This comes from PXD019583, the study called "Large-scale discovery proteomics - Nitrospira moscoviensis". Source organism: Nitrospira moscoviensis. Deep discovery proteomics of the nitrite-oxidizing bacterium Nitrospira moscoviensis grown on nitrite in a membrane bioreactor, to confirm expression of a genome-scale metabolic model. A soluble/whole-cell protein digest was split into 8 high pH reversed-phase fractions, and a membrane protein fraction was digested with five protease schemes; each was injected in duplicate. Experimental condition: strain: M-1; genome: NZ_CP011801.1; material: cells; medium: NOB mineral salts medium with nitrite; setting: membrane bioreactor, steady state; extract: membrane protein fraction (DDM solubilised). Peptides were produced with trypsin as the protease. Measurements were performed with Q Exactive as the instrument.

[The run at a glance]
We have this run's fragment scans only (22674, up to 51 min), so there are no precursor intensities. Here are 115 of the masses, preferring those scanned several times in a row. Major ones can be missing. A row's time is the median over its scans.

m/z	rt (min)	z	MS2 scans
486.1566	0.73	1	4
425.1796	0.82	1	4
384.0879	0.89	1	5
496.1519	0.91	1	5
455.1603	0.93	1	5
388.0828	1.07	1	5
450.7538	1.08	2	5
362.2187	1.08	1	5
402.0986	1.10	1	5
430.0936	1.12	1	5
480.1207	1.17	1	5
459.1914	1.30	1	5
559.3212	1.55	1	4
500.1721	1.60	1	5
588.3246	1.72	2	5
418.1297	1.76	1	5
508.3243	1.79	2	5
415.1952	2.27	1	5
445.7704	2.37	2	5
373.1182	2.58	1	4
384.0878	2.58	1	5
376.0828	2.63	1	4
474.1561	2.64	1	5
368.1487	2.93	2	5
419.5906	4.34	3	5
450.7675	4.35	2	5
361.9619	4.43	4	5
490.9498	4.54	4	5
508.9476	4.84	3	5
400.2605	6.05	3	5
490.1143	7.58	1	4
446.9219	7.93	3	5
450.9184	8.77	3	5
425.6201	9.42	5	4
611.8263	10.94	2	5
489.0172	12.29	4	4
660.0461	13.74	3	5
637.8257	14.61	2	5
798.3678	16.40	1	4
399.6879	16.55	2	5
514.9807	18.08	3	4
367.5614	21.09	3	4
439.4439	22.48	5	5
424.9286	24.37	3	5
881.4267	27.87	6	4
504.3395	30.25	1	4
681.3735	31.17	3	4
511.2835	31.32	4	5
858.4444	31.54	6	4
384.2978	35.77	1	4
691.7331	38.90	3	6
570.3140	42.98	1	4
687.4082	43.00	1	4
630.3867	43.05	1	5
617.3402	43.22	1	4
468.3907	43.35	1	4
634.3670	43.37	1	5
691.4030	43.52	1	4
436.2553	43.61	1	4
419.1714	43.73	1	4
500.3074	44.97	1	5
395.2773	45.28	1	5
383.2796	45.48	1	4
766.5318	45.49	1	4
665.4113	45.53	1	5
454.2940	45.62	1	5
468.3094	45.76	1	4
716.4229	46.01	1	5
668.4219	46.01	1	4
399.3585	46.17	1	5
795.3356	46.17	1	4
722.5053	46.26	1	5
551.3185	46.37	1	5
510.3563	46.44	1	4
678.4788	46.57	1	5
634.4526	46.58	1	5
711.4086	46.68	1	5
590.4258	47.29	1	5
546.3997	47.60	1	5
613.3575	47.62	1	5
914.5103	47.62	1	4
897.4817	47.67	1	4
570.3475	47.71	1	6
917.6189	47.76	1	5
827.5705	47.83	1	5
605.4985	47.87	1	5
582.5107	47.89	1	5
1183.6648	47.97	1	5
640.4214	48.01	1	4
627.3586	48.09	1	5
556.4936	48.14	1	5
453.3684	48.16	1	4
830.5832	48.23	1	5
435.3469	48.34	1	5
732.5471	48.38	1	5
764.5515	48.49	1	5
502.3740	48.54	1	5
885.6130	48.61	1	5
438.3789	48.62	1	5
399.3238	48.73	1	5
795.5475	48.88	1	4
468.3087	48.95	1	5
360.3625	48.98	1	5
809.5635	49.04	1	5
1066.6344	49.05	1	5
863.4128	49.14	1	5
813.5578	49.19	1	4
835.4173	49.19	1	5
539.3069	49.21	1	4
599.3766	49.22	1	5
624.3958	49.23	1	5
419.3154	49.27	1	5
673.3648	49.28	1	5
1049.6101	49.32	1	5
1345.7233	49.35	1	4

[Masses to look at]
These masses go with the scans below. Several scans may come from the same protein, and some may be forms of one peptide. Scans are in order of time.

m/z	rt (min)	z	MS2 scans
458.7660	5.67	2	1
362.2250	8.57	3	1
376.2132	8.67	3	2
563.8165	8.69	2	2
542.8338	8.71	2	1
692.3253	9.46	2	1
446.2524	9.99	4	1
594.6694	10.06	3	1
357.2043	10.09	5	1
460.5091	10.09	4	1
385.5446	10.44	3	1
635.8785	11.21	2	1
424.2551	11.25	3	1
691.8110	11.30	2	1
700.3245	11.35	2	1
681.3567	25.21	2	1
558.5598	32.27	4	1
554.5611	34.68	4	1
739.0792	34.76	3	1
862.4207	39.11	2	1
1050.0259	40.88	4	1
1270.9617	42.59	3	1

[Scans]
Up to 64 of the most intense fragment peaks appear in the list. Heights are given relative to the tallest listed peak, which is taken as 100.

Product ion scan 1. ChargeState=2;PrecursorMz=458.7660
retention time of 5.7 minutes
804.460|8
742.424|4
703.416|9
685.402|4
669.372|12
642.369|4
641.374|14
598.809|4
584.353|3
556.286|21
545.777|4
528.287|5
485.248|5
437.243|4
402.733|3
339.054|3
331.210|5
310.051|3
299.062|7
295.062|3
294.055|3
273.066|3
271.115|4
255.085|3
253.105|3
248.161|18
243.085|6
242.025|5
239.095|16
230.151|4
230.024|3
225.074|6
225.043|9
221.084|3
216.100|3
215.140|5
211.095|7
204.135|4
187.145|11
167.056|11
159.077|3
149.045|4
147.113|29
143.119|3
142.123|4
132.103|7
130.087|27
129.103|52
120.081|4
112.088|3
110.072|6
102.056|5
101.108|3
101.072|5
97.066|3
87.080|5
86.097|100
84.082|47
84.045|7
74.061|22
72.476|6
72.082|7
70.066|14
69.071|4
Leading candidate: (fo)-TRQAAITK, 0.70
Source protein: ATP synthase gamma chain (atpG, A0A0K2G6Y5), if the peptide is right
Peak assignments:
| m/z | ion |
|---|---|
| 147.113 | y1 |
| 248.161 | y2 |
| 485.248 | b4 |
| 556.286 | b5 |
| 669.372 | b6 |
| 129.103 | y1-H2O |
| 130.087 | y1-NH3 |
| 230.151 | y2-H2O |
| 102.056 | a1 |
| 528.287 | a5 |
| 641.374 | a6 |
| 74.061 | Imm-T |
| 84.045 | Imm-Q-NH3 |
| 84.082 | Imm-K-NH3 |
| 86.097 | Imm-L/I |
| 101.072 | Imm-Q |
| 101.108 | Imm-K |
| 112.088 | Imm-R-NH3 |

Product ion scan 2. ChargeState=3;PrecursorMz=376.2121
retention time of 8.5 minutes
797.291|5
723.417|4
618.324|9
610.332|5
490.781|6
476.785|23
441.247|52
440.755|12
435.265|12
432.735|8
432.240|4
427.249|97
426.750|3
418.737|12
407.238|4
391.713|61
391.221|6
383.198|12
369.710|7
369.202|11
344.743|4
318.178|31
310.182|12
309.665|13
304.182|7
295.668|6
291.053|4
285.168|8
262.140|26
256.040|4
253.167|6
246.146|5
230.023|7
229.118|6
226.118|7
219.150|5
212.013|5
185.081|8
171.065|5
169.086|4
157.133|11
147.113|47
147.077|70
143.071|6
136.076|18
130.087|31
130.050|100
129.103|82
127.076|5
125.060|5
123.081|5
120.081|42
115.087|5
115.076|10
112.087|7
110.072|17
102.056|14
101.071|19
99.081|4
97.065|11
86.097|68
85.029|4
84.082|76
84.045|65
Leading candidate: NRRAHFVVQ, 0.95
Source protein: Peptidoglycan-associated lipoprotein (pal, A0A0K2GHI1)
Peak assignments:
| m/z | ion |
|---|---|
| 147.077 | y1 |
| 246.146 | y2 |
| 427.249 | b3 |
| 318.178 | b5^2 |
| 391.713 | b6^2 |
| 441.247 | b7^2 |
| 490.781 | b8^2 |
| 130.050 | y1-NH3 |
| 229.118 | y2-NH3 |
| 127.076 | b2-H2O^2 |
| 618.324 | b5-NH3 |
| 309.665 | b5-NH3^2 |
| 383.198 | b6-NH3^2 |
| 432.240 | b7-H2O^2 |
| 432.735 | b7-NH3^2 |
| 84.045 | Imm-Q-NH3 |
| 101.071 | Imm-Q |
| 110.072 | Imm-H |
| 112.087 | Imm-R-NH3 |
| 120.081 | Imm-F |

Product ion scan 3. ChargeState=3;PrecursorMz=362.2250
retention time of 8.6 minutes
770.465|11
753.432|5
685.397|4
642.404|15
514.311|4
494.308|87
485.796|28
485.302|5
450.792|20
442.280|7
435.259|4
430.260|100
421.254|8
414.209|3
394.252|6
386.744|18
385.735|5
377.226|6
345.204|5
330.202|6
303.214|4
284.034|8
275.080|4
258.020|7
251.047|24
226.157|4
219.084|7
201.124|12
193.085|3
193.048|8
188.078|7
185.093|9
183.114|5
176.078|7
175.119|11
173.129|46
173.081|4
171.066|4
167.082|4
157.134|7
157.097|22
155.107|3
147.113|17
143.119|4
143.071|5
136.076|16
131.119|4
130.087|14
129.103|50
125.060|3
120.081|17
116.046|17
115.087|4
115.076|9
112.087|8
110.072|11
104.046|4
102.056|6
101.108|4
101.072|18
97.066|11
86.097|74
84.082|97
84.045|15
Leading candidate: PSLQSLRRK, 0.99
Source protein: ATP synthase gamma chain (atpG, A0A0K2G6Y5)
Peak assignments:
| m/z | ion |
|---|---|
| 147.113 | y1 |
| 303.214 | y2 |
| 394.252 | y6^2 |
| 450.792 | y7^2 |
| 494.308 | y8^2 |
| 185.093 | b2 |
| 129.103 | y1-H2O |
| 130.087 | y1-NH3 |
| 642.404 | y5-NH3 |
| 770.465 | y6-NH3 |
| 385.735 | y6-NH3^2 |
| 485.302 | y8-H2O^2 |
| 485.796 | y8-NH3^2 |
| 167.082 | b2-H2O |
| 157.097 | a2 |
| 84.045 | Imm-Q-NH3 |
| 84.082 | Imm-K-NH3 |
| 86.097 | Imm-L/I |
| 101.072 | Imm-Q |
| 101.108 | Imm-K |
| 112.087 | Imm-R-NH3 |

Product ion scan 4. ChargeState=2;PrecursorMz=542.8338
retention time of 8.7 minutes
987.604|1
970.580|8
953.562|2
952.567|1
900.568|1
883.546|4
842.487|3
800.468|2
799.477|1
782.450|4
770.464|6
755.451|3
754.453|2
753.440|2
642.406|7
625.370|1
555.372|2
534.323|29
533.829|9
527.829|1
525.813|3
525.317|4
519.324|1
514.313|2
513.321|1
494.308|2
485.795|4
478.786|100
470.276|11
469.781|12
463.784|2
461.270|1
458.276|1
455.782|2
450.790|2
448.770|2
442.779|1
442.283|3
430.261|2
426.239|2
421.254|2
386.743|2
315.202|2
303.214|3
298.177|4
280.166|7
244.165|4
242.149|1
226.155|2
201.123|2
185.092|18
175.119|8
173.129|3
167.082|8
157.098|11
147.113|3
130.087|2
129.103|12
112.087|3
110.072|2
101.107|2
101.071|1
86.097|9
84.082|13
The same neutral mass as scan 3, in a different charge state and at about the same time. The peaks in common include scan 3's b2, y1, y2, y7^2 and y8^2.
Leading candidate: PSLQSLRRK, 0.99
Source protein: ATP synthase gamma chain (atpG, A0A0K2G6Y5)
Peak assignments:
| m/z | ion |
|---|---|
| 147.113 | y1 |
| 303.214 | y2 |
| 900.568 | y7 |
| 450.790 | y7^2 |
| 987.604 | y8 |
| 494.308 | y8^2 |
| 185.092 | b2 |
| 298.177 | b3 |
| 426.239 | b4 |
| 782.450 | b7 |
| 469.781 | b8^2 |
| 129.103 | y1-H2O |
| 130.087 | y1-NH3 |
| 442.283 | y3-NH3 |
| 555.372 | y4-NH3 |
| 642.406 | y5-NH3 |
| 770.464 | y6-NH3 |
| 883.546 | y7-NH3 |
| 970.580 | y8-NH3 |
| 485.795 | y8-NH3^2 |
| 167.082 | b2-H2O |
| 280.166 | b3-H2O |
| 461.270 | b8-NH3^2 |
| 157.098 | a2 |
| 754.453 | a7 |
| 533.829 | p-H2O^2 |
| 534.323 | p-NH3^2 |
| 173.129 | SL-CO internal |
| 201.123 | SL internal |
| 242.149 | LQ internal |
| 84.082 | Imm-K-NH3 |
| 86.097 | Imm-L/I |
| 101.071 | Imm-Q |
| 101.107 | Imm-K |
| 112.087 | Imm-R-NH3 |

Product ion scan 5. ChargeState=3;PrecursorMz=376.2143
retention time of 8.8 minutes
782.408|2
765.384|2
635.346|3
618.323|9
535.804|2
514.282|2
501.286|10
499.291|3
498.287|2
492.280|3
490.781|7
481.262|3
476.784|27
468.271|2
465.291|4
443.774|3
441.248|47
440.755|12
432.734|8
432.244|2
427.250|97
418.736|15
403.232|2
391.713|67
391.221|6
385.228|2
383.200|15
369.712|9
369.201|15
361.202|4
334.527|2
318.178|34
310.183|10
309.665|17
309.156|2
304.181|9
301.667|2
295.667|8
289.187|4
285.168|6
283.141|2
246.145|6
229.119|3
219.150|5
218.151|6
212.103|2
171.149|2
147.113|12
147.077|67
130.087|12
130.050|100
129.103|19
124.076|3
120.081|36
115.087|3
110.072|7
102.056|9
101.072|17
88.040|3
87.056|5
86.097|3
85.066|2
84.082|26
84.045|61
Same precursor as scan 2 and at about the same time. Recurring here: that scan's b3, b5^2, b6^2, b7^2, b8^2, y1 and y2.
Leading candidate: NRRAHFVVQ, 0.99
Source protein: Peptidoglycan-associated lipoprotein (pal, A0A0K2GHI1)
Peak assignments:
| m/z | ion |
|---|---|
| 147.077 | y1 |
| 246.145 | y2 |
| 492.280 | y4 |
| 427.250 | b3 |
| 498.287 | b4 |
| 635.346 | b5 |
| 318.178 | b5^2 |
| 782.408 | b6 |
| 391.713 | b6^2 |
| 441.248 | b7^2 |
| 490.781 | b8^2 |
| 130.050 | y1-NH3 |
| 229.119 | y2-NH3 |
| 481.262 | b4-NH3 |
| 618.323 | b5-NH3 |
| 309.665 | b5-NH3^2 |
| 765.384 | b6-NH3 |
| 383.200 | b6-NH3^2 |
| 432.244 | b7-H2O^2 |
| 432.734 | b7-NH3^2 |
| 87.056 | a1 |
| 84.045 | Imm-Q-NH3 |
| 101.072 | Imm-Q |
| 110.072 | Imm-H |
| 120.081 | Imm-F |

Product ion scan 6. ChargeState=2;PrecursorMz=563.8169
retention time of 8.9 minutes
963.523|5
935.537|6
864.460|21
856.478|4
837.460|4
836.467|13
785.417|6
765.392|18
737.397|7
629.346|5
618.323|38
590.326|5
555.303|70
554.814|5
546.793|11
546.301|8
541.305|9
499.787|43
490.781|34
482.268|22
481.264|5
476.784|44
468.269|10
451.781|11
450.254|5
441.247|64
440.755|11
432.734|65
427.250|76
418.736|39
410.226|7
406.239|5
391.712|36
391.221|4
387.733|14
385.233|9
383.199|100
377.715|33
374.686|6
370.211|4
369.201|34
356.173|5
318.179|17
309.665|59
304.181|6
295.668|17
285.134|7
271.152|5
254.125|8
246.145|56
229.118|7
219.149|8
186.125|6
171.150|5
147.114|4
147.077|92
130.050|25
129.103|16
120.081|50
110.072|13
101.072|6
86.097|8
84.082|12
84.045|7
The same neutral mass as scan 5, at another charge and at about the same time. Recurring here: scan 5's b3, b5^2, b6^2, b7^2, b8^2, y1 and y2.
Leading candidate: NRRAHFVVQ, 0.99
Source protein: Peptidoglycan-associated lipoprotein (pal, A0A0K2GHI1)
Peak assignments:
| m/z | ion |
|---|---|
| 147.077 | y1 |
| 246.145 | y2 |
| 629.346 | y5 |
| 856.478 | y7 |
| 271.152 | b2 |
| 427.250 | b3 |
| 318.179 | b5^2 |
| 391.712 | b6^2 |
| 441.247 | b7^2 |
| 490.781 | b8^2 |
| 130.050 | y1-NH3 |
| 229.118 | y2-NH3 |
| 254.125 | b2-NH3 |
| 410.226 | b3-NH3 |
| 481.264 | b4-NH3 |
| 618.323 | b5-NH3 |
| 309.665 | b5-NH3^2 |
| 765.392 | b6-NH3 |
| 383.199 | b6-NH3^2 |
| 864.460 | b7-NH3 |
| 432.734 | b7-NH3^2 |
| 963.523 | b8-NH3 |
| 482.268 | b8-NH3^2 |
| 554.814 | p-H2O^2 |
| 555.303 | p-NH3^2 |
| 285.134 | HF internal |
| 356.173 | AHF internal |
| 84.045 | Imm-Q-NH3 |
| 101.072 | Imm-Q |
| 110.072 | Imm-H |
| 120.081 | Imm-F |

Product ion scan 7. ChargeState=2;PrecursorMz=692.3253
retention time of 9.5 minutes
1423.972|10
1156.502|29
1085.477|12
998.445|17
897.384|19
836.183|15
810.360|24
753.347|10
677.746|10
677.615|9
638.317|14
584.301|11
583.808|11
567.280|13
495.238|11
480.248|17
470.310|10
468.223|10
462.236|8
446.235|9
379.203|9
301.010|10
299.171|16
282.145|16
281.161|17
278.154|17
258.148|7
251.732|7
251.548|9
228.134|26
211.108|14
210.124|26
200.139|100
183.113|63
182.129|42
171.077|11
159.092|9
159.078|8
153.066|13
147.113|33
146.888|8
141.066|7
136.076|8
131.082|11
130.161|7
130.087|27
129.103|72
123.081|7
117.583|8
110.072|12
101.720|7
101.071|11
Leading candidate: QVASTSGDASTTMK, 0.99
Source protein: Peptidoglycan-associated lipoprotein (pal, A0A0K2GHI1)
Peak assignments:
| m/z | ion |
|---|---|
| 147.113 | y1 |
| 278.154 | y2 |
| 379.203 | y3 |
| 480.248 | y4 |
| 567.280 | y5 |
| 638.317 | y6 |
| 753.347 | y7 |
| 810.360 | y8 |
| 998.445 | y10 |
| 1085.477 | y11 |
| 1156.502 | y12 |
| 228.134 | b2 |
| 299.171 | b3 |
| 129.103 | y1-H2O |
| 130.087 | y1-NH3 |
| 462.236 | y4-H2O |
| 210.124 | b2-H2O |
| 211.108 | b2-NH3 |
| 281.161 | b3-H2O |
| 282.145 | b3-NH3 |
| 101.071 | a1 |
| 200.139 | a2 |
| 131.082 | AS-CO internal |
| 141.066 | AS-H2O internal |
| 159.078 | AS internal |

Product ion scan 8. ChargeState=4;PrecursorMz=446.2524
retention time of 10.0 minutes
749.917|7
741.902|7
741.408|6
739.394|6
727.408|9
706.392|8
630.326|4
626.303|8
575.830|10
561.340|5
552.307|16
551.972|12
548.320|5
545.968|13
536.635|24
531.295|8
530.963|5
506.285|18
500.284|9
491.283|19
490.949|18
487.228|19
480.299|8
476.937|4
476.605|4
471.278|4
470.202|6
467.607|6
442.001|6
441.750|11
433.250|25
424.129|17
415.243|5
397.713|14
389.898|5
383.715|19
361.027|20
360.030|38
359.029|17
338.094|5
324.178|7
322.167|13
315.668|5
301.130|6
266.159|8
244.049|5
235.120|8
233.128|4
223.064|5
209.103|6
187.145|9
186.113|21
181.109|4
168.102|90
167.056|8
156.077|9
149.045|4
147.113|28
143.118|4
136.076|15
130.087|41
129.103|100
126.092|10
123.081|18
Leading candidate: RSQDRILAARPYAHK, 0.99
Source protein: ATP synthase gamma chain (atpG, A0A0K2G6Y5)
Peak assignments:
| m/z | ion |
|---|---|
| 147.113 | y1 |
| 487.228 | b4 |
| 322.167 | b5^2 |
| 506.285 | b9^2 |
| 389.898 | b10^3 |
| 476.605 | b12^3 |
| 749.917 | b13^2 |
| 500.284 | b13^3 |
| 545.968 | b14^3 |
| 129.103 | y1-H2O |
| 130.087 | y1-NH3 |
| 470.202 | b4-NH3 |
| 626.303 | b5-NH3 |
| 739.394 | b6-NH3 |
| 575.830 | b10-NH3^2 |
| 741.408 | b13-NH3^2 |
| 441.750 | p-H2O^4 |
| 442.001 | p-NH3^4 |
| 136.076 | Imm-Y |
| 476.937 | b12^3 isotope |

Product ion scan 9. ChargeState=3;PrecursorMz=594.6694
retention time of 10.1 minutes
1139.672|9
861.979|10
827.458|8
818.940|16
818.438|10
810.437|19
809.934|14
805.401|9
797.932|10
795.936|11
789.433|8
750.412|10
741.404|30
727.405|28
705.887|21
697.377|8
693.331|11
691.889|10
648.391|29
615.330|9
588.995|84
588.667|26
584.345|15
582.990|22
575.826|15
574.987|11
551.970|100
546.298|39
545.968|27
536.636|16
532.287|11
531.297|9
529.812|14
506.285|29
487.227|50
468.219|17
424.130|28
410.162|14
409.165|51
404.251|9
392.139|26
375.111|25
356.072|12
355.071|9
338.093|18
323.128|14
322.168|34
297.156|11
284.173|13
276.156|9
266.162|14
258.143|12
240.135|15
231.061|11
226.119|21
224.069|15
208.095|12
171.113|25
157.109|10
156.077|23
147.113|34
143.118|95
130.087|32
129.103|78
Same neutral mass as scan 8, at another charge and at about the same time. The peaks in common include scan 8's b4, b5^2, b9^2 and y1.
Leading candidate: RSQDRILAARPYAHK, 0.90
Source protein: ATP synthase gamma chain (atpG, A0A0K2G6Y5)
Peak assignments:
| m/z | ion |
|---|---|
| 147.113 | y1 |
| 284.173 | y2 |
| 615.330 | y5 |
| 1139.672 | y10 |
| 648.391 | y11^2 |
| 487.227 | b4 |
| 322.168 | b5^2 |
| 506.285 | b9^2 |
| 584.345 | b10^2 |
| 129.103 | y1-H2O |
| 130.087 | y1-NH3 |
| 266.162 | y2-H2O |
| 575.826 | b10-NH3^2 |
| 705.887 | b12-NH3^2 |
| 741.404 | b13-NH3^2 |
| 809.934 | b14-NH3^2 |
| 588.667 | p-H2O^3 |
| 588.995 | p-NH3^3 |
| 810.437 | b14-NH3^2 isotope |

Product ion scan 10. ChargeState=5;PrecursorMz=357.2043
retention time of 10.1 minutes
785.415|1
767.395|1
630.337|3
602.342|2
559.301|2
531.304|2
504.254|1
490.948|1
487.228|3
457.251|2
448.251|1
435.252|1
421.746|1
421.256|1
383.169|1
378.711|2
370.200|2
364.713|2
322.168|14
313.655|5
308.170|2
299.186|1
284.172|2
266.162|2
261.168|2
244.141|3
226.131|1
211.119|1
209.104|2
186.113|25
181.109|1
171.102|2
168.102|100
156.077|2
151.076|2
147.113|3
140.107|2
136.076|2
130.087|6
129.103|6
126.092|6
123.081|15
The same neutral mass as scan 9, at another charge and at about the same time. Recurring here: that scan's b4, b5^2, y1 and y2.
Leading candidate: RSQDRILAARPYAHK, 0.99
Source protein: ATP synthase gamma chain (atpG, A0A0K2G6Y5)
Peak assignments:
| m/z | ion |
|---|---|
| 147.113 | y1 |
| 284.172 | y2 |
| 308.170 | y5^2 |
| 457.251 | y8^2 |
| 244.141 | b2 |
| 487.228 | b4 |
| 322.168 | b5^2 |
| 378.711 | b6^2 |
| 435.252 | b7^2 |
| 129.103 | y1-H2O |
| 130.087 | y1-NH3 |
| 266.162 | y2-H2O |
| 226.131 | b2-H2O |
| 313.655 | b5-NH3^2 |
| 370.200 | b6-NH3^2 |
| 136.076 | Imm-Y |

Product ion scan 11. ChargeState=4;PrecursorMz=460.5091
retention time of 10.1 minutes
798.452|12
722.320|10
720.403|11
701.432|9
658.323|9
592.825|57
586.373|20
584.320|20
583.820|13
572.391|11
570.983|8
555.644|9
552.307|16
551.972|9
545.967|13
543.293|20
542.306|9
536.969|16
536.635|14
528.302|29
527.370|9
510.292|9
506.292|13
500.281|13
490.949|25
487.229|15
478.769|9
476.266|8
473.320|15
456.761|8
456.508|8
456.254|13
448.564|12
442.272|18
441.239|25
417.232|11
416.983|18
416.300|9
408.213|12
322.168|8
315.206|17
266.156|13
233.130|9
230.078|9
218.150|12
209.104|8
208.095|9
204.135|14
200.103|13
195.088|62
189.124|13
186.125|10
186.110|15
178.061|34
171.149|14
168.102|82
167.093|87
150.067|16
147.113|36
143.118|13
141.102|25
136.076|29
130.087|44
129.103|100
Relative to scan 9, the neutral mass is about 57.02 Da heavier. Recurring here: that scan's b4, b5^2, b9^2 and y1.
Leading candidate: RSQDRILAARPYAH(cam)K, 0.55
Source protein: ATP synthase gamma chain (atpG, A0A0K2G6Y5), if the peptide is right
Peak assignments:
| m/z | ion |
|---|---|
| 147.113 | y1 |
| 542.306 | y9^2 |
| 798.452 | y13^2 |
| 487.229 | b4 |
| 322.168 | b5^2 |
| 506.292 | b9^2 |
| 500.281 | b13^3 |
| 129.103 | y1-H2O |
| 130.087 | y1-NH3 |
| 456.254 | p-NH3^4 |
| 136.076 | Imm-Y |
| 456.508 | p-NH3^4 isotope |
| 456.761 | p-NH3^4 2nd isotope |

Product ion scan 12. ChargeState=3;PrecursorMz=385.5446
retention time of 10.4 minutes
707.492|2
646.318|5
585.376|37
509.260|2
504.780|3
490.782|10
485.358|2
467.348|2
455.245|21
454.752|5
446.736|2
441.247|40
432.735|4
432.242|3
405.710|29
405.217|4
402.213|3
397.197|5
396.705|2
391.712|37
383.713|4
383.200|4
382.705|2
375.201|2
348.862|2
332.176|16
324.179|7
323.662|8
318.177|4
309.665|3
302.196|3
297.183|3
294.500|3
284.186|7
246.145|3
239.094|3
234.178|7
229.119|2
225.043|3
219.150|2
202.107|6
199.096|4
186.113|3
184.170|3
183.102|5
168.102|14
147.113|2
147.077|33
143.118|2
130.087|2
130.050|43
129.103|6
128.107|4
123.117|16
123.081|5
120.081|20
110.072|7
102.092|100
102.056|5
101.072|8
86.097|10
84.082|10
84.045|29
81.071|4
Leading candidate: not identified

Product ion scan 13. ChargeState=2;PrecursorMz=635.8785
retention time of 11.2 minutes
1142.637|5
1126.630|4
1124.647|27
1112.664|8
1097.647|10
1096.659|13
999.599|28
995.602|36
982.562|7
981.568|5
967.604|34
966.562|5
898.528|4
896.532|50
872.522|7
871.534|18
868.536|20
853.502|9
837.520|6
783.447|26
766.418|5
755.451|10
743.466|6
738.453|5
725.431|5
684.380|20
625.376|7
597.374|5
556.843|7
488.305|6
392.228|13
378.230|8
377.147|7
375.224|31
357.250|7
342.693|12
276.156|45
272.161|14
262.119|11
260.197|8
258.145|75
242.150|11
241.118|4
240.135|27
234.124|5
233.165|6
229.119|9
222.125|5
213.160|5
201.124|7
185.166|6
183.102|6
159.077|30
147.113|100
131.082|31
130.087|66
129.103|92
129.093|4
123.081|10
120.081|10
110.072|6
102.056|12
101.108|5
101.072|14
Leading candidate: SAIQQRVIVEK, 0.99
Source protein: ATP synthase gamma chain (atpG, A0A0K2G6Y5)
Peak assignments:
| m/z | ion |
|---|---|
| 147.113 | y1 |
| 276.156 | y2 |
| 375.224 | y3 |
| 488.305 | y4 |
| 871.534 | y7 |
| 999.599 | y8 |
| 556.843 | y9^2 |
| 159.077 | b2 |
| 272.161 | b3 |
| 684.380 | b6 |
| 342.693 | b6^2 |
| 783.447 | b7 |
| 392.228 | b7^2 |
| 896.532 | b8 |
| 995.602 | b9 |
| 1124.647 | b10 |
| 129.103 | y1-H2O |
| 130.087 | y1-NH3 |
| 258.145 | y2-H2O |
| 982.562 | y8-NH3 |
| 766.418 | b7-NH3 |
| 131.082 | a2 |
| 755.451 | a7 |
| 868.536 | a8 |
| 967.604 | a9 |
| 185.166 | VI-CO internal |
| 201.124 | VE-CO internal |
| 213.160 | VI internal |
| 229.119 | VE internal |
| 242.150 | IQ internal |
| 101.072 | Imm-Q |
| 101.108 | Imm-K |
| 102.056 | Imm-E |

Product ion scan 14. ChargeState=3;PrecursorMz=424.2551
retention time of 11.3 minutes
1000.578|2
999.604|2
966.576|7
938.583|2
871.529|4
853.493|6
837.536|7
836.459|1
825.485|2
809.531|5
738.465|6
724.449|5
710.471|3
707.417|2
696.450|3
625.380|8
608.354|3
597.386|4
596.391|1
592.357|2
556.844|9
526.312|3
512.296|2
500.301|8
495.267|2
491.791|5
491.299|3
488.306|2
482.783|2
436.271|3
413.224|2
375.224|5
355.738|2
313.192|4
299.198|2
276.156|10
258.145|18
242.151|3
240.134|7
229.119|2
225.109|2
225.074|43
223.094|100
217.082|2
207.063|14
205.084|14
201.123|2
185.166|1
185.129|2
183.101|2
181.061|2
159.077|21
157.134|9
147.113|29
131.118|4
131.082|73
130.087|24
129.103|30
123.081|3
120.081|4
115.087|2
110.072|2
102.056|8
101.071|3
The same neutral mass as scan 13, in a different charge state and at about the same time. Shared peaks include that scan's b2, y1, y2, y3, y4, y7, y8 and y9^2.
Leading candidate: SAIQQRVIVEK, 0.99
Source protein: ATP synthase gamma chain (atpG, A0A0K2G6Y5)
Peak assignments:
| m/z | ion |
|---|---|
| 147.113 | y1 |
| 276.156 | y2 |
| 375.224 | y3 |
| 488.306 | y4 |
| 871.529 | y7 |
| 436.271 | y7^2 |
| 999.604 | y8 |
| 500.301 | y8^2 |
| 556.844 | y9^2 |
| 592.357 | y10^2 |
| 159.077 | b2 |
| 129.103 | y1-H2O |
| 130.087 | y1-NH3 |
| 258.145 | y2-H2O |
| 491.299 | y8-H2O^2 |
| 491.791 | y8-NH3^2 |
| 131.082 | a2 |
| 413.224 | QQR internal |
| 512.296 | QQRV internal |
| 526.312 | IQQR internal |
| 101.071 | Imm-Q |
| 102.056 | Imm-E |

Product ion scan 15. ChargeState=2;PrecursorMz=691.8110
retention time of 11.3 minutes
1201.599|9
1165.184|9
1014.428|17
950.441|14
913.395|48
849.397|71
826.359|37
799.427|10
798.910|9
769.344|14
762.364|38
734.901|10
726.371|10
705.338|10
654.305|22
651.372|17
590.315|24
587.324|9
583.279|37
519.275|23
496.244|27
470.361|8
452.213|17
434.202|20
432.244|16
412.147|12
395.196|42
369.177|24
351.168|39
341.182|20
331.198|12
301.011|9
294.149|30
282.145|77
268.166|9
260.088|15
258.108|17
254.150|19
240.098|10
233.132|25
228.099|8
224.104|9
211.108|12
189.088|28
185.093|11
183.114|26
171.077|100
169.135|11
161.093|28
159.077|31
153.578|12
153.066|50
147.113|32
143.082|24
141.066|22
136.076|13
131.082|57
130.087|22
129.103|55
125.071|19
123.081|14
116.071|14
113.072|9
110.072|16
Leading candidate: (pyro)-QVASTSGDASTTM(ox)K, 0.99
Source protein: Peptidoglycan-associated lipoprotein (pal, A0A0K2GHI1)
Peak assignments:
| m/z | ion |
|---|---|
| 147.113 | y1 |
| 294.149 | y2 |
| 395.196 | y3 |
| 496.244 | y4 |
| 583.279 | y5 |
| 654.305 | y6 |
| 769.344 | y7 |
| 826.359 | y8 |
| 913.395 | y9 |
| 211.108 | b2 |
| 282.145 | b3 |
| 369.177 | b4 |
| 129.103 | y1-H2O |
| 130.087 | y1-NH3 |
| 331.198 | y3-CH4SO |
| 432.244 | y4-CH4SO |
| 519.275 | y5-CH4SO |
| 590.315 | y6-CH4SO |
| 705.338 | y7-CH4SO |
| 762.364 | y8-CH4SO |
| 849.397 | y9-CH4SO |
| 950.441 | y10-CH4SO |
| 351.168 | b4-H2O |
| 452.213 | b5-H2O |
| 183.114 | a2 |
| 254.150 | a3 |
| 341.182 | a4 |
| 260.088 | SGD internal |

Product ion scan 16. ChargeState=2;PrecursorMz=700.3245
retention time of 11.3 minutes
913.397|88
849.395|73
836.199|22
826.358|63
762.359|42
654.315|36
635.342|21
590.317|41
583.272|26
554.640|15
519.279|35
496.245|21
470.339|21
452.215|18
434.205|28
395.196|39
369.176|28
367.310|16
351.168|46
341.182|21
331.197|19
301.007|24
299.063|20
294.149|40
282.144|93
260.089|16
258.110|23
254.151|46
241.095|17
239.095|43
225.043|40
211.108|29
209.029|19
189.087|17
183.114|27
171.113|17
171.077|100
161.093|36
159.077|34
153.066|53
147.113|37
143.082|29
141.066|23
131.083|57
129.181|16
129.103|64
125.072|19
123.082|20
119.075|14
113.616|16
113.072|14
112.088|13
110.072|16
Against scan 7, this peptide measures about 16.00 Da heavier. Shared peaks include scan 7's y1. Moved by the same mass: that scan's y2 to 294.149, y3 to 395.196, y4 to 496.245, y5 to 583.272, y6 to 654.315.
Leading candidate: QVASTSGDASTTM(ox)K, 0.99
Source protein: Peptidoglycan-associated lipoprotein (pal, A0A0K2GHI1)
Peak assignments:
| m/z | ion |
|---|---|
| 147.113 | y1 |
| 294.149 | y2 |
| 395.196 | y3 |
| 496.245 | y4 |
| 583.272 | y5 |
| 654.315 | y6 |
| 826.358 | y8 |
| 913.397 | y9 |
| 129.103 | y1-H2O |
| 331.197 | y3-CH4SO |
| 519.279 | y5-CH4SO |
| 590.317 | y6-CH4SO |
| 762.359 | y8-CH4SO |
| 849.395 | y9-CH4SO |
| 211.108 | b2-NH3 |
| 282.144 | b3-NH3 |
| 369.176 | b4-NH3 |
| 260.089 | SGD internal |

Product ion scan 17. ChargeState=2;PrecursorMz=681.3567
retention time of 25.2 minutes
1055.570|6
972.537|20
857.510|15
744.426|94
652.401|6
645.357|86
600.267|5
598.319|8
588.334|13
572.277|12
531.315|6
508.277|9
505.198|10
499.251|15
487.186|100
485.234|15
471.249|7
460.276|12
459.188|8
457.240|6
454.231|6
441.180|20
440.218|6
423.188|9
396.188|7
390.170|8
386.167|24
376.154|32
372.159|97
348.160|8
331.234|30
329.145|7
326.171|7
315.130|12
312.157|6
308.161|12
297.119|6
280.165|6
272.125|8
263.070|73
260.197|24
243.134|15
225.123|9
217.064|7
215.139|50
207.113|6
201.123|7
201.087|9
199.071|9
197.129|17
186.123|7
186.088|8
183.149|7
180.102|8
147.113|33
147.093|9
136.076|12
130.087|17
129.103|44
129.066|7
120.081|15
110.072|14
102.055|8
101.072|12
Leading candidate: ELM(ox)DIVGGAEALK, 0.99
Source protein: ATP synthase gamma chain (atpG, A0A0K2G6Y5)
Peak assignments:
| m/z | ion |
|---|---|
| 147.113 | y1 |
| 260.197 | y2 |
| 331.234 | y3 |
| 460.276 | y4 |
| 531.315 | y5 |
| 588.334 | y6 |
| 645.357 | y7 |
| 744.426 | y8 |
| 857.510 | y9 |
| 972.537 | y10 |
| 243.134 | b2 |
| 390.170 | b3 |
| 505.198 | b4 |
| 129.103 | y1-H2O |
| 130.087 | y1-NH3 |
| 1055.570 | y11-CH4SO |
| 225.123 | b2-H2O |
| 326.171 | b3-CH4SO |
| 372.159 | b3-H2O |
| 487.186 | b4-H2O |
| 600.267 | b5-H2O |
| 102.055 | a1 |
| 215.139 | a2 |
| 101.072 | GA-CO internal |
| 129.066 | GA internal |
| 186.088 | GGA internal |
| 201.087 | AE internal |
| 263.070 | M(ox)D internal |
| 272.125 | AEA internal |
| 315.130 | GGAE internal |
| 329.145 | GAEA internal |
| 376.154 | LM(ox)D internal |

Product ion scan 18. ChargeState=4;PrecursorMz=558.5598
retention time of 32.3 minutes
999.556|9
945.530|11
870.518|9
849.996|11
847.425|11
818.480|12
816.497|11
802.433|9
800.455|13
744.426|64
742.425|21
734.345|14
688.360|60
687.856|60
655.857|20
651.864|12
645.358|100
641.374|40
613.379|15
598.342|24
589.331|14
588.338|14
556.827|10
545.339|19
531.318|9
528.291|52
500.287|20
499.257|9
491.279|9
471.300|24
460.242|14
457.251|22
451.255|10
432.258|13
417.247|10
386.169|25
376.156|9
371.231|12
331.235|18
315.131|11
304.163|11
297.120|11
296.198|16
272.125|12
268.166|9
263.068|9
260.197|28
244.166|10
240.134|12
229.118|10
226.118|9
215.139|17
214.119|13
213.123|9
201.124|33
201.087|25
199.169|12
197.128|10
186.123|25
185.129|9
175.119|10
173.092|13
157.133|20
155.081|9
Relative to scan 17, the neutral mass is about 869.51 Da heavier. Shared peaks include that scan's y2, y3, y5, y6, y7 and y8.
Leading candidate: TRQAAITKELM(ox)DIVGGAEALK, 0.99
Source protein: ATP synthase gamma chain (atpG, A0A0K2G6Y5)
Peak assignments:
| m/z | ion |
|---|---|
| 260.197 | y2 |
| 331.235 | y3 |
| 531.318 | y5 |
| 588.338 | y6 |
| 645.358 | y7 |
| 744.426 | y8 |
| 457.251 | b4 |
| 528.291 | b5 |
| 641.374 | b6 |
| 742.425 | b7 |
| 870.518 | b8 |
| 999.556 | b9 |
| 500.287 | b9^2 |
| 556.827 | b10^2 |
| 687.856 | b12^2 |
| 491.279 | b9-H2O^2 |
| 613.379 | a6 |
| 157.133 | AI-CO internal |
| 173.092 | AE-CO internal |
| 185.129 | AI internal |
| 197.128 | IT-H2O internal |
| 201.087 | AE internal |
| 201.124 | DI-CO internal |
| 214.119 | VGG internal |
| 215.139 | IT internal |
| 229.118 | DI internal |
| 263.068 | M(ox)D internal |
| 272.125 | AEA internal |
| 315.131 | GGAE internal |
| 371.231 | KEL internal |
| 376.156 | LM(ox)D internal |
| 688.360 | b12^2 isotope |

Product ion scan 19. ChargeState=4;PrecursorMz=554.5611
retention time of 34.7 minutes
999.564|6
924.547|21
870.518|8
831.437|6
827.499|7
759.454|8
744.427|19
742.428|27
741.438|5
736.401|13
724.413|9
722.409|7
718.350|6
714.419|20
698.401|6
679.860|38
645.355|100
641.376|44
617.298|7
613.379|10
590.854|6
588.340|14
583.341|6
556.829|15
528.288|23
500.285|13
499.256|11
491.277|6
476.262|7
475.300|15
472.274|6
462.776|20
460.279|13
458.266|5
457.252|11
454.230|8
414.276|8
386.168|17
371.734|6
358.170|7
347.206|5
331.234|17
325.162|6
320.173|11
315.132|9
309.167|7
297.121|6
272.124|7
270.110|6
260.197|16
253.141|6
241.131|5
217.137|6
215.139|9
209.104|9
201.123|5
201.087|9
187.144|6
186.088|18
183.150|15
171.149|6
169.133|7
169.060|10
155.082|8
Compared with scan 18, the neutral mass is about 15.99 Da lighter. Recurring here: scan 18's b9, b9^2, b10^2, y2, y3, y6, y7 and y8. Moved by the same mass, divided by the ion's charge: that scan's b12^2 to 679.860.
Leading candidate: TRQAAITKELMDIVGGAEALK, 0.99
Source protein: ATP synthase gamma chain (atpG, A0A0K2G6Y5)
Peak assignments:
| m/z | ion |
|---|---|
| 260.197 | y2 |
| 331.234 | y3 |
| 460.279 | y4 |
| 588.340 | y6 |
| 645.355 | y7 |
| 744.427 | y8 |
| 457.252 | b4 |
| 528.288 | b5 |
| 641.376 | b6 |
| 742.428 | b7 |
| 870.518 | b8 |
| 999.564 | b9 |
| 500.285 | b9^2 |
| 556.829 | b10^2 |
| 679.860 | b12^2 |
| 736.401 | b13^2 |
| 491.277 | b13^3 |
| 241.131 | b2-NH3 |
| 724.413 | b7-H2O |
| 613.379 | a6 |
| 186.088 | GGA internal |
| 187.144 | IT-CO internal |
| 201.087 | AE internal |
| 215.139 | IT internal |
| 272.124 | AEA internal |
| 315.132 | GGAE internal |

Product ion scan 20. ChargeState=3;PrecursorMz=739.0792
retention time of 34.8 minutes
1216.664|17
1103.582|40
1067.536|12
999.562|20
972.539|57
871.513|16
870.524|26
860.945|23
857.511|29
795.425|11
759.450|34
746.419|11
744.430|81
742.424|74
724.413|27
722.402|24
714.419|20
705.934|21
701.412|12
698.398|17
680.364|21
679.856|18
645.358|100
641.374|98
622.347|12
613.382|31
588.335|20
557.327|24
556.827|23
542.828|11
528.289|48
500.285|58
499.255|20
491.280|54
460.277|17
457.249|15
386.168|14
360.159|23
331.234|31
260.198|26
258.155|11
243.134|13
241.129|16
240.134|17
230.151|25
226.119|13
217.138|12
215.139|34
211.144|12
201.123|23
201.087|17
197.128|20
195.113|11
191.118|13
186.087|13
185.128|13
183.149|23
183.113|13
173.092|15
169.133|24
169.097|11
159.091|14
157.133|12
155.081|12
The same neutral mass as scan 19, at another charge and at about the same time. Shared peaks include scan 19's b10^2, b12^2, y2, y3, y4, y6, y7 and y8.
Leading candidate: TRQAAITKELMDIVGGAEALK, 0.99
Source protein: ATP synthase gamma chain (atpG, A0A0K2G6Y5)
Peak assignments:
| m/z | ion |
|---|---|
| 260.198 | y2 |
| 331.234 | y3 |
| 460.277 | y4 |
| 588.335 | y6 |
| 645.358 | y7 |
| 744.430 | y8 |
| 857.511 | y9 |
| 972.539 | y10 |
| 1103.582 | y11 |
| 1216.664 | y12 |
| 258.155 | b2 |
| 457.249 | b4 |
| 528.289 | b5 |
| 641.374 | b6 |
| 742.424 | b7 |
| 870.524 | b8 |
| 999.562 | b9 |
| 500.285 | b9^2 |
| 556.827 | b10^2 |
| 622.347 | b11^2 |
| 679.856 | b12^2 |
| 241.129 | b2-NH3 |
| 724.413 | b7-H2O |
| 491.280 | b9-H2O^2 |
| 613.382 | a6 |
| 157.133 | AI-CO internal |
| 173.092 | AE-CO internal |
| 185.128 | AI internal |
| 186.087 | GGA internal |
| 197.128 | IT-H2O internal |
| 201.087 | AE internal |
| 215.139 | IT internal |
| 230.151 | TK internal |
| 243.134 | EL internal |
| 360.159 | LMD internal |
| 557.327 | b10^2 isotope |

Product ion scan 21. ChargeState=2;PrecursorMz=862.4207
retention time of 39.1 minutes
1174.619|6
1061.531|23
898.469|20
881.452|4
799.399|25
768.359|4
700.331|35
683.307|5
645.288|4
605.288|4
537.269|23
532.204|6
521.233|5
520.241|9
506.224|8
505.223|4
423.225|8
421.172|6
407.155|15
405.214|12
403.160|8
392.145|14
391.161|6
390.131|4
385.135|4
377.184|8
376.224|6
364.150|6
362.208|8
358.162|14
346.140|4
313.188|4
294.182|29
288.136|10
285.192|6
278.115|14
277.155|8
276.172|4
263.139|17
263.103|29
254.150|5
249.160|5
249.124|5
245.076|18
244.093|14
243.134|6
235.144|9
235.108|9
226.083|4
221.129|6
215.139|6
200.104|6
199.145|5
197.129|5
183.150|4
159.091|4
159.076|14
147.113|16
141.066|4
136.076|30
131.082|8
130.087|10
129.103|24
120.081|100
Leading candidate: GTFDELYVVYNEFK, 0.99
Source protein: ATP synthase gamma chain (atpG, A0A0K2G6Y5)
Peak assignments:
| m/z | ion |
|---|---|
| 147.113 | y1 |
| 294.182 | y2 |
| 423.225 | y3 |
| 537.269 | y4 |
| 700.331 | y5 |
| 799.399 | y6 |
| 898.469 | y7 |
| 1061.531 | y8 |
| 1174.619 | y9 |
| 159.076 | b2 |
| 421.172 | b4 |
| 129.103 | y1-H2O |
| 130.087 | y1-NH3 |
| 276.172 | y2-H2O |
| 277.155 | y2-NH3 |
| 405.214 | y3-H2O |
| 520.241 | y4-NH3 |
| 683.307 | y5-NH3 |
| 141.066 | b2-H2O |
| 288.136 | b3-H2O |
| 403.160 | b4-H2O |
| 532.204 | b5-H2O |
| 645.288 | b6-H2O |
| 131.082 | a2 |
| 199.145 | VV internal |
| 215.139 | EL-CO internal |
| 221.129 | TF-CO internal |
| 226.083 | NE-H2O internal |
| 235.108 | FD-CO internal |
| 235.144 | YV-CO internal |
| 243.134 | EL internal |
| 244.093 | NE internal |
| 245.076 | DE internal |
| 249.124 | TF internal |
| 263.103 | FD internal |
| 263.139 | YV internal |
| 278.115 | YN internal |
| 346.140 | TFD-H2O internal |
| 358.162 | DEL internal |
| 362.208 | YVV internal |
| 364.150 | TFD internal |
| 376.224 | LYV internal |
| 377.184 | VYN internal |
| 391.161 | NEF internal |
| 392.145 | FDE internal |
| 407.155 | YNE internal |
| 506.224 | VYNE internal |
| 120.081 | Imm-F |
| 136.076 | Imm-Y |

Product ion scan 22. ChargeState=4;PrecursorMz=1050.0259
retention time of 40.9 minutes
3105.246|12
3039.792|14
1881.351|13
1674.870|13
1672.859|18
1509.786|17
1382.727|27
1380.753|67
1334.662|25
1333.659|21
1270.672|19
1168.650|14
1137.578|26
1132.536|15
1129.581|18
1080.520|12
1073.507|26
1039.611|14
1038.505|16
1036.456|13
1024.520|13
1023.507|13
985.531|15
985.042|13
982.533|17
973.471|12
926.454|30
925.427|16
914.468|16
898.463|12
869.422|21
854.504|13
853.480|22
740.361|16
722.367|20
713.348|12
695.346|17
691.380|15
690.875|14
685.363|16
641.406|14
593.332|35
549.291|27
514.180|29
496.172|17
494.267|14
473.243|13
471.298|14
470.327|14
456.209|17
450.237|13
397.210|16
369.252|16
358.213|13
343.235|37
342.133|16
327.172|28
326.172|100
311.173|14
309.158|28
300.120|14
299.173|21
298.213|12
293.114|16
Leading candidate: LFPIDPAVEFGM(ox)PQTESAVGGSYLYEPDEGDLLNALVPK at M+2, 0.90
Source protein: ATP synthase gamma chain (atpG, A0A0K2G6Y5)
Peak assignments:
| m/z | ion |
|---|---|
| 343.235 | y3 |
| 641.406 | y6 |
| 1039.611 | y10 |
| 1168.650 | y11 |
| 1380.753 | y13 |
| 690.875 | y13^2 |
| 1509.786 | y14 |
| 1672.859 | y15 |
| 358.213 | b3 |
| 471.298 | b4 |
| 853.480 | b8 |
| 982.533 | b9 |
| 1129.581 | b10 |
| 1333.659 | b12 |
| 1038.505 | y19-NH3^2 |
| 299.173 | LNA internal |
| 326.172 | PID internal |
| 342.133 | EPD internal |
| 397.210 | IDPA internal |
| 456.209 | PQTE internal |
| 473.243 | FPID internal |
| 514.180 | PDEGD internal |
| 593.332 | PIDPAV internal |
| 691.380 | y13^2 isotope |
| 1334.662 | b12 isotope |

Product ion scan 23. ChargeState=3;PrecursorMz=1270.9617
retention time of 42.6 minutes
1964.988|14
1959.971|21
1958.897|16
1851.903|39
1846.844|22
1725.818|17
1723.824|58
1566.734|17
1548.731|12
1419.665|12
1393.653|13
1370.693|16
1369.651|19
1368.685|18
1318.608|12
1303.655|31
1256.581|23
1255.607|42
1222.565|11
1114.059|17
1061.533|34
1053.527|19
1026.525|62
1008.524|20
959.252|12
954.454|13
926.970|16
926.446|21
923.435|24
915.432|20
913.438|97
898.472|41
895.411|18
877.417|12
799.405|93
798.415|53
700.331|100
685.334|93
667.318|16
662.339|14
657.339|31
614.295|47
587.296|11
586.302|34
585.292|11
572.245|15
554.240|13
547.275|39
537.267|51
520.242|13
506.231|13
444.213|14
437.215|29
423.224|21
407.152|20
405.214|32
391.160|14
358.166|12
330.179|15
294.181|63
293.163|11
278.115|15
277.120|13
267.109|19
Leading candidate: LSFEHALDIGGDLTDNFIKGTFDELYVVYNEFK at M+1, 0.85; LSFEHALDIGGDLTDN(deam)FIKGTFDELYVVYNEFK, 0.10
Either deamidation, or the instrument picked a heavier isotope.
Source protein: ATP synthase gamma chain (atpG, A0A0K2G6Y5)
Peak assignments for the leading candidate:
| m/z | ion |
|---|---|
| 294.181 | y2 |
| 423.224 | y3 |
| 537.267 | y4 |
| 700.331 | y5 |
| 799.405 | y6 |
| 898.472 | y7 |
| 1061.533 | y8 |
| 1303.655 | y10 |
| 1723.824 | y14 |
| 1851.903 | y15 |
| 926.446 | y15^2 |
| 1964.988 | y16 |
| 614.295 | b5 |
| 685.334 | b6 |
| 798.415 | b7 |
| 913.438 | b8 |
| 1026.525 | b9 |
| 1255.607 | b12 |
| 1368.685 | b13 |
| 923.435 | b17^2 |
| 1318.608 | b24^2 |
| 405.214 | y3-H2O |
| 520.242 | y4-NH3 |
| 1548.731 | y12-NH3 |
| 330.179 | b3-H2O |
| 667.318 | b6-H2O |
| 1008.524 | b9-H2O |
| 1566.734 | b15-H2O |
| 1114.059 | b21-H2O^2 |
| 586.302 | a5 |
| 657.339 | a6 |
| 267.109 | EH internal |
| 277.120 | FE internal |
| 278.115 | YN internal |
| 391.160 | NEF internal |
| 437.215 | HALD internal |

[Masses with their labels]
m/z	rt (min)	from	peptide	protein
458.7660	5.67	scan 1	(fo)-TRQAAITK (uncertain)	atpG, if the peptide is right
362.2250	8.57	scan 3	PSLQSLRRK	atpG
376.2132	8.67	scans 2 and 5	NRRAHFVVQ	pal
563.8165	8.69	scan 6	NRRAHFVVQ	pal
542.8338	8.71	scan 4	PSLQSLRRK	atpG
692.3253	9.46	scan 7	QVASTSGDASTTMK	pal
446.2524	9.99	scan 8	RSQDRILAARPYAHK	atpG
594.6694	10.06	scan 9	RSQDRILAARPYAHK	atpG
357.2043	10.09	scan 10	RSQDRILAARPYAHK	atpG
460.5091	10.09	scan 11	RSQDRILAARPYAH(cam)K (uncertain)	atpG, if the peptide is right
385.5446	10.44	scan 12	unknown	-
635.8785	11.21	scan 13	SAIQQRVIVEK	atpG
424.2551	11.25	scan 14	SAIQQRVIVEK	atpG
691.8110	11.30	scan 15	(pyro)-QVASTSGDASTTM(ox)K	pal
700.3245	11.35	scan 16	QVASTSGDASTTM(ox)K	pal
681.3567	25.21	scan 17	ELM(ox)DIVGGAEALK	atpG
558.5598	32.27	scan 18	TRQAAITKELM(ox)DIVGGAEALK	atpG
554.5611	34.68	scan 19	TRQAAITKELMDIVGGAEALK	atpG
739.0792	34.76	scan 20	TRQAAITKELMDIVGGAEALK	atpG
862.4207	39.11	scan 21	GTFDELYVVYNEFK	atpG
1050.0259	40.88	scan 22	LFPIDPAVEFGM(ox)PQTESAVGGSYLYEPDEGDLLNALVPK at M+2	atpG
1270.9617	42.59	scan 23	LSFEHALDIGGDLTDNFIKGTFDELYVVYNEFK at M+1	atpG

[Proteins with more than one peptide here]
- Scans 2, 5, 6, 7, 15 and 16: 2 peptides of Peptidoglycan-associated lipoprotein (pal, A0A0K2GHI1). These scans cover residues 29-42 and 225-233 of its 233 residues.
- Scans 3, 4, 8, 9, 10, 13, 14, 17, 18, 19, 20, 21, 22 and 23: 8 peptides of ATP synthase gamma chain (atpG, A0A0K2G6Y5). These scans cover residues 2-10, 34-48, 144-226 and 272-292 of its 292 residues. Scans 1 and 11 may belong here too.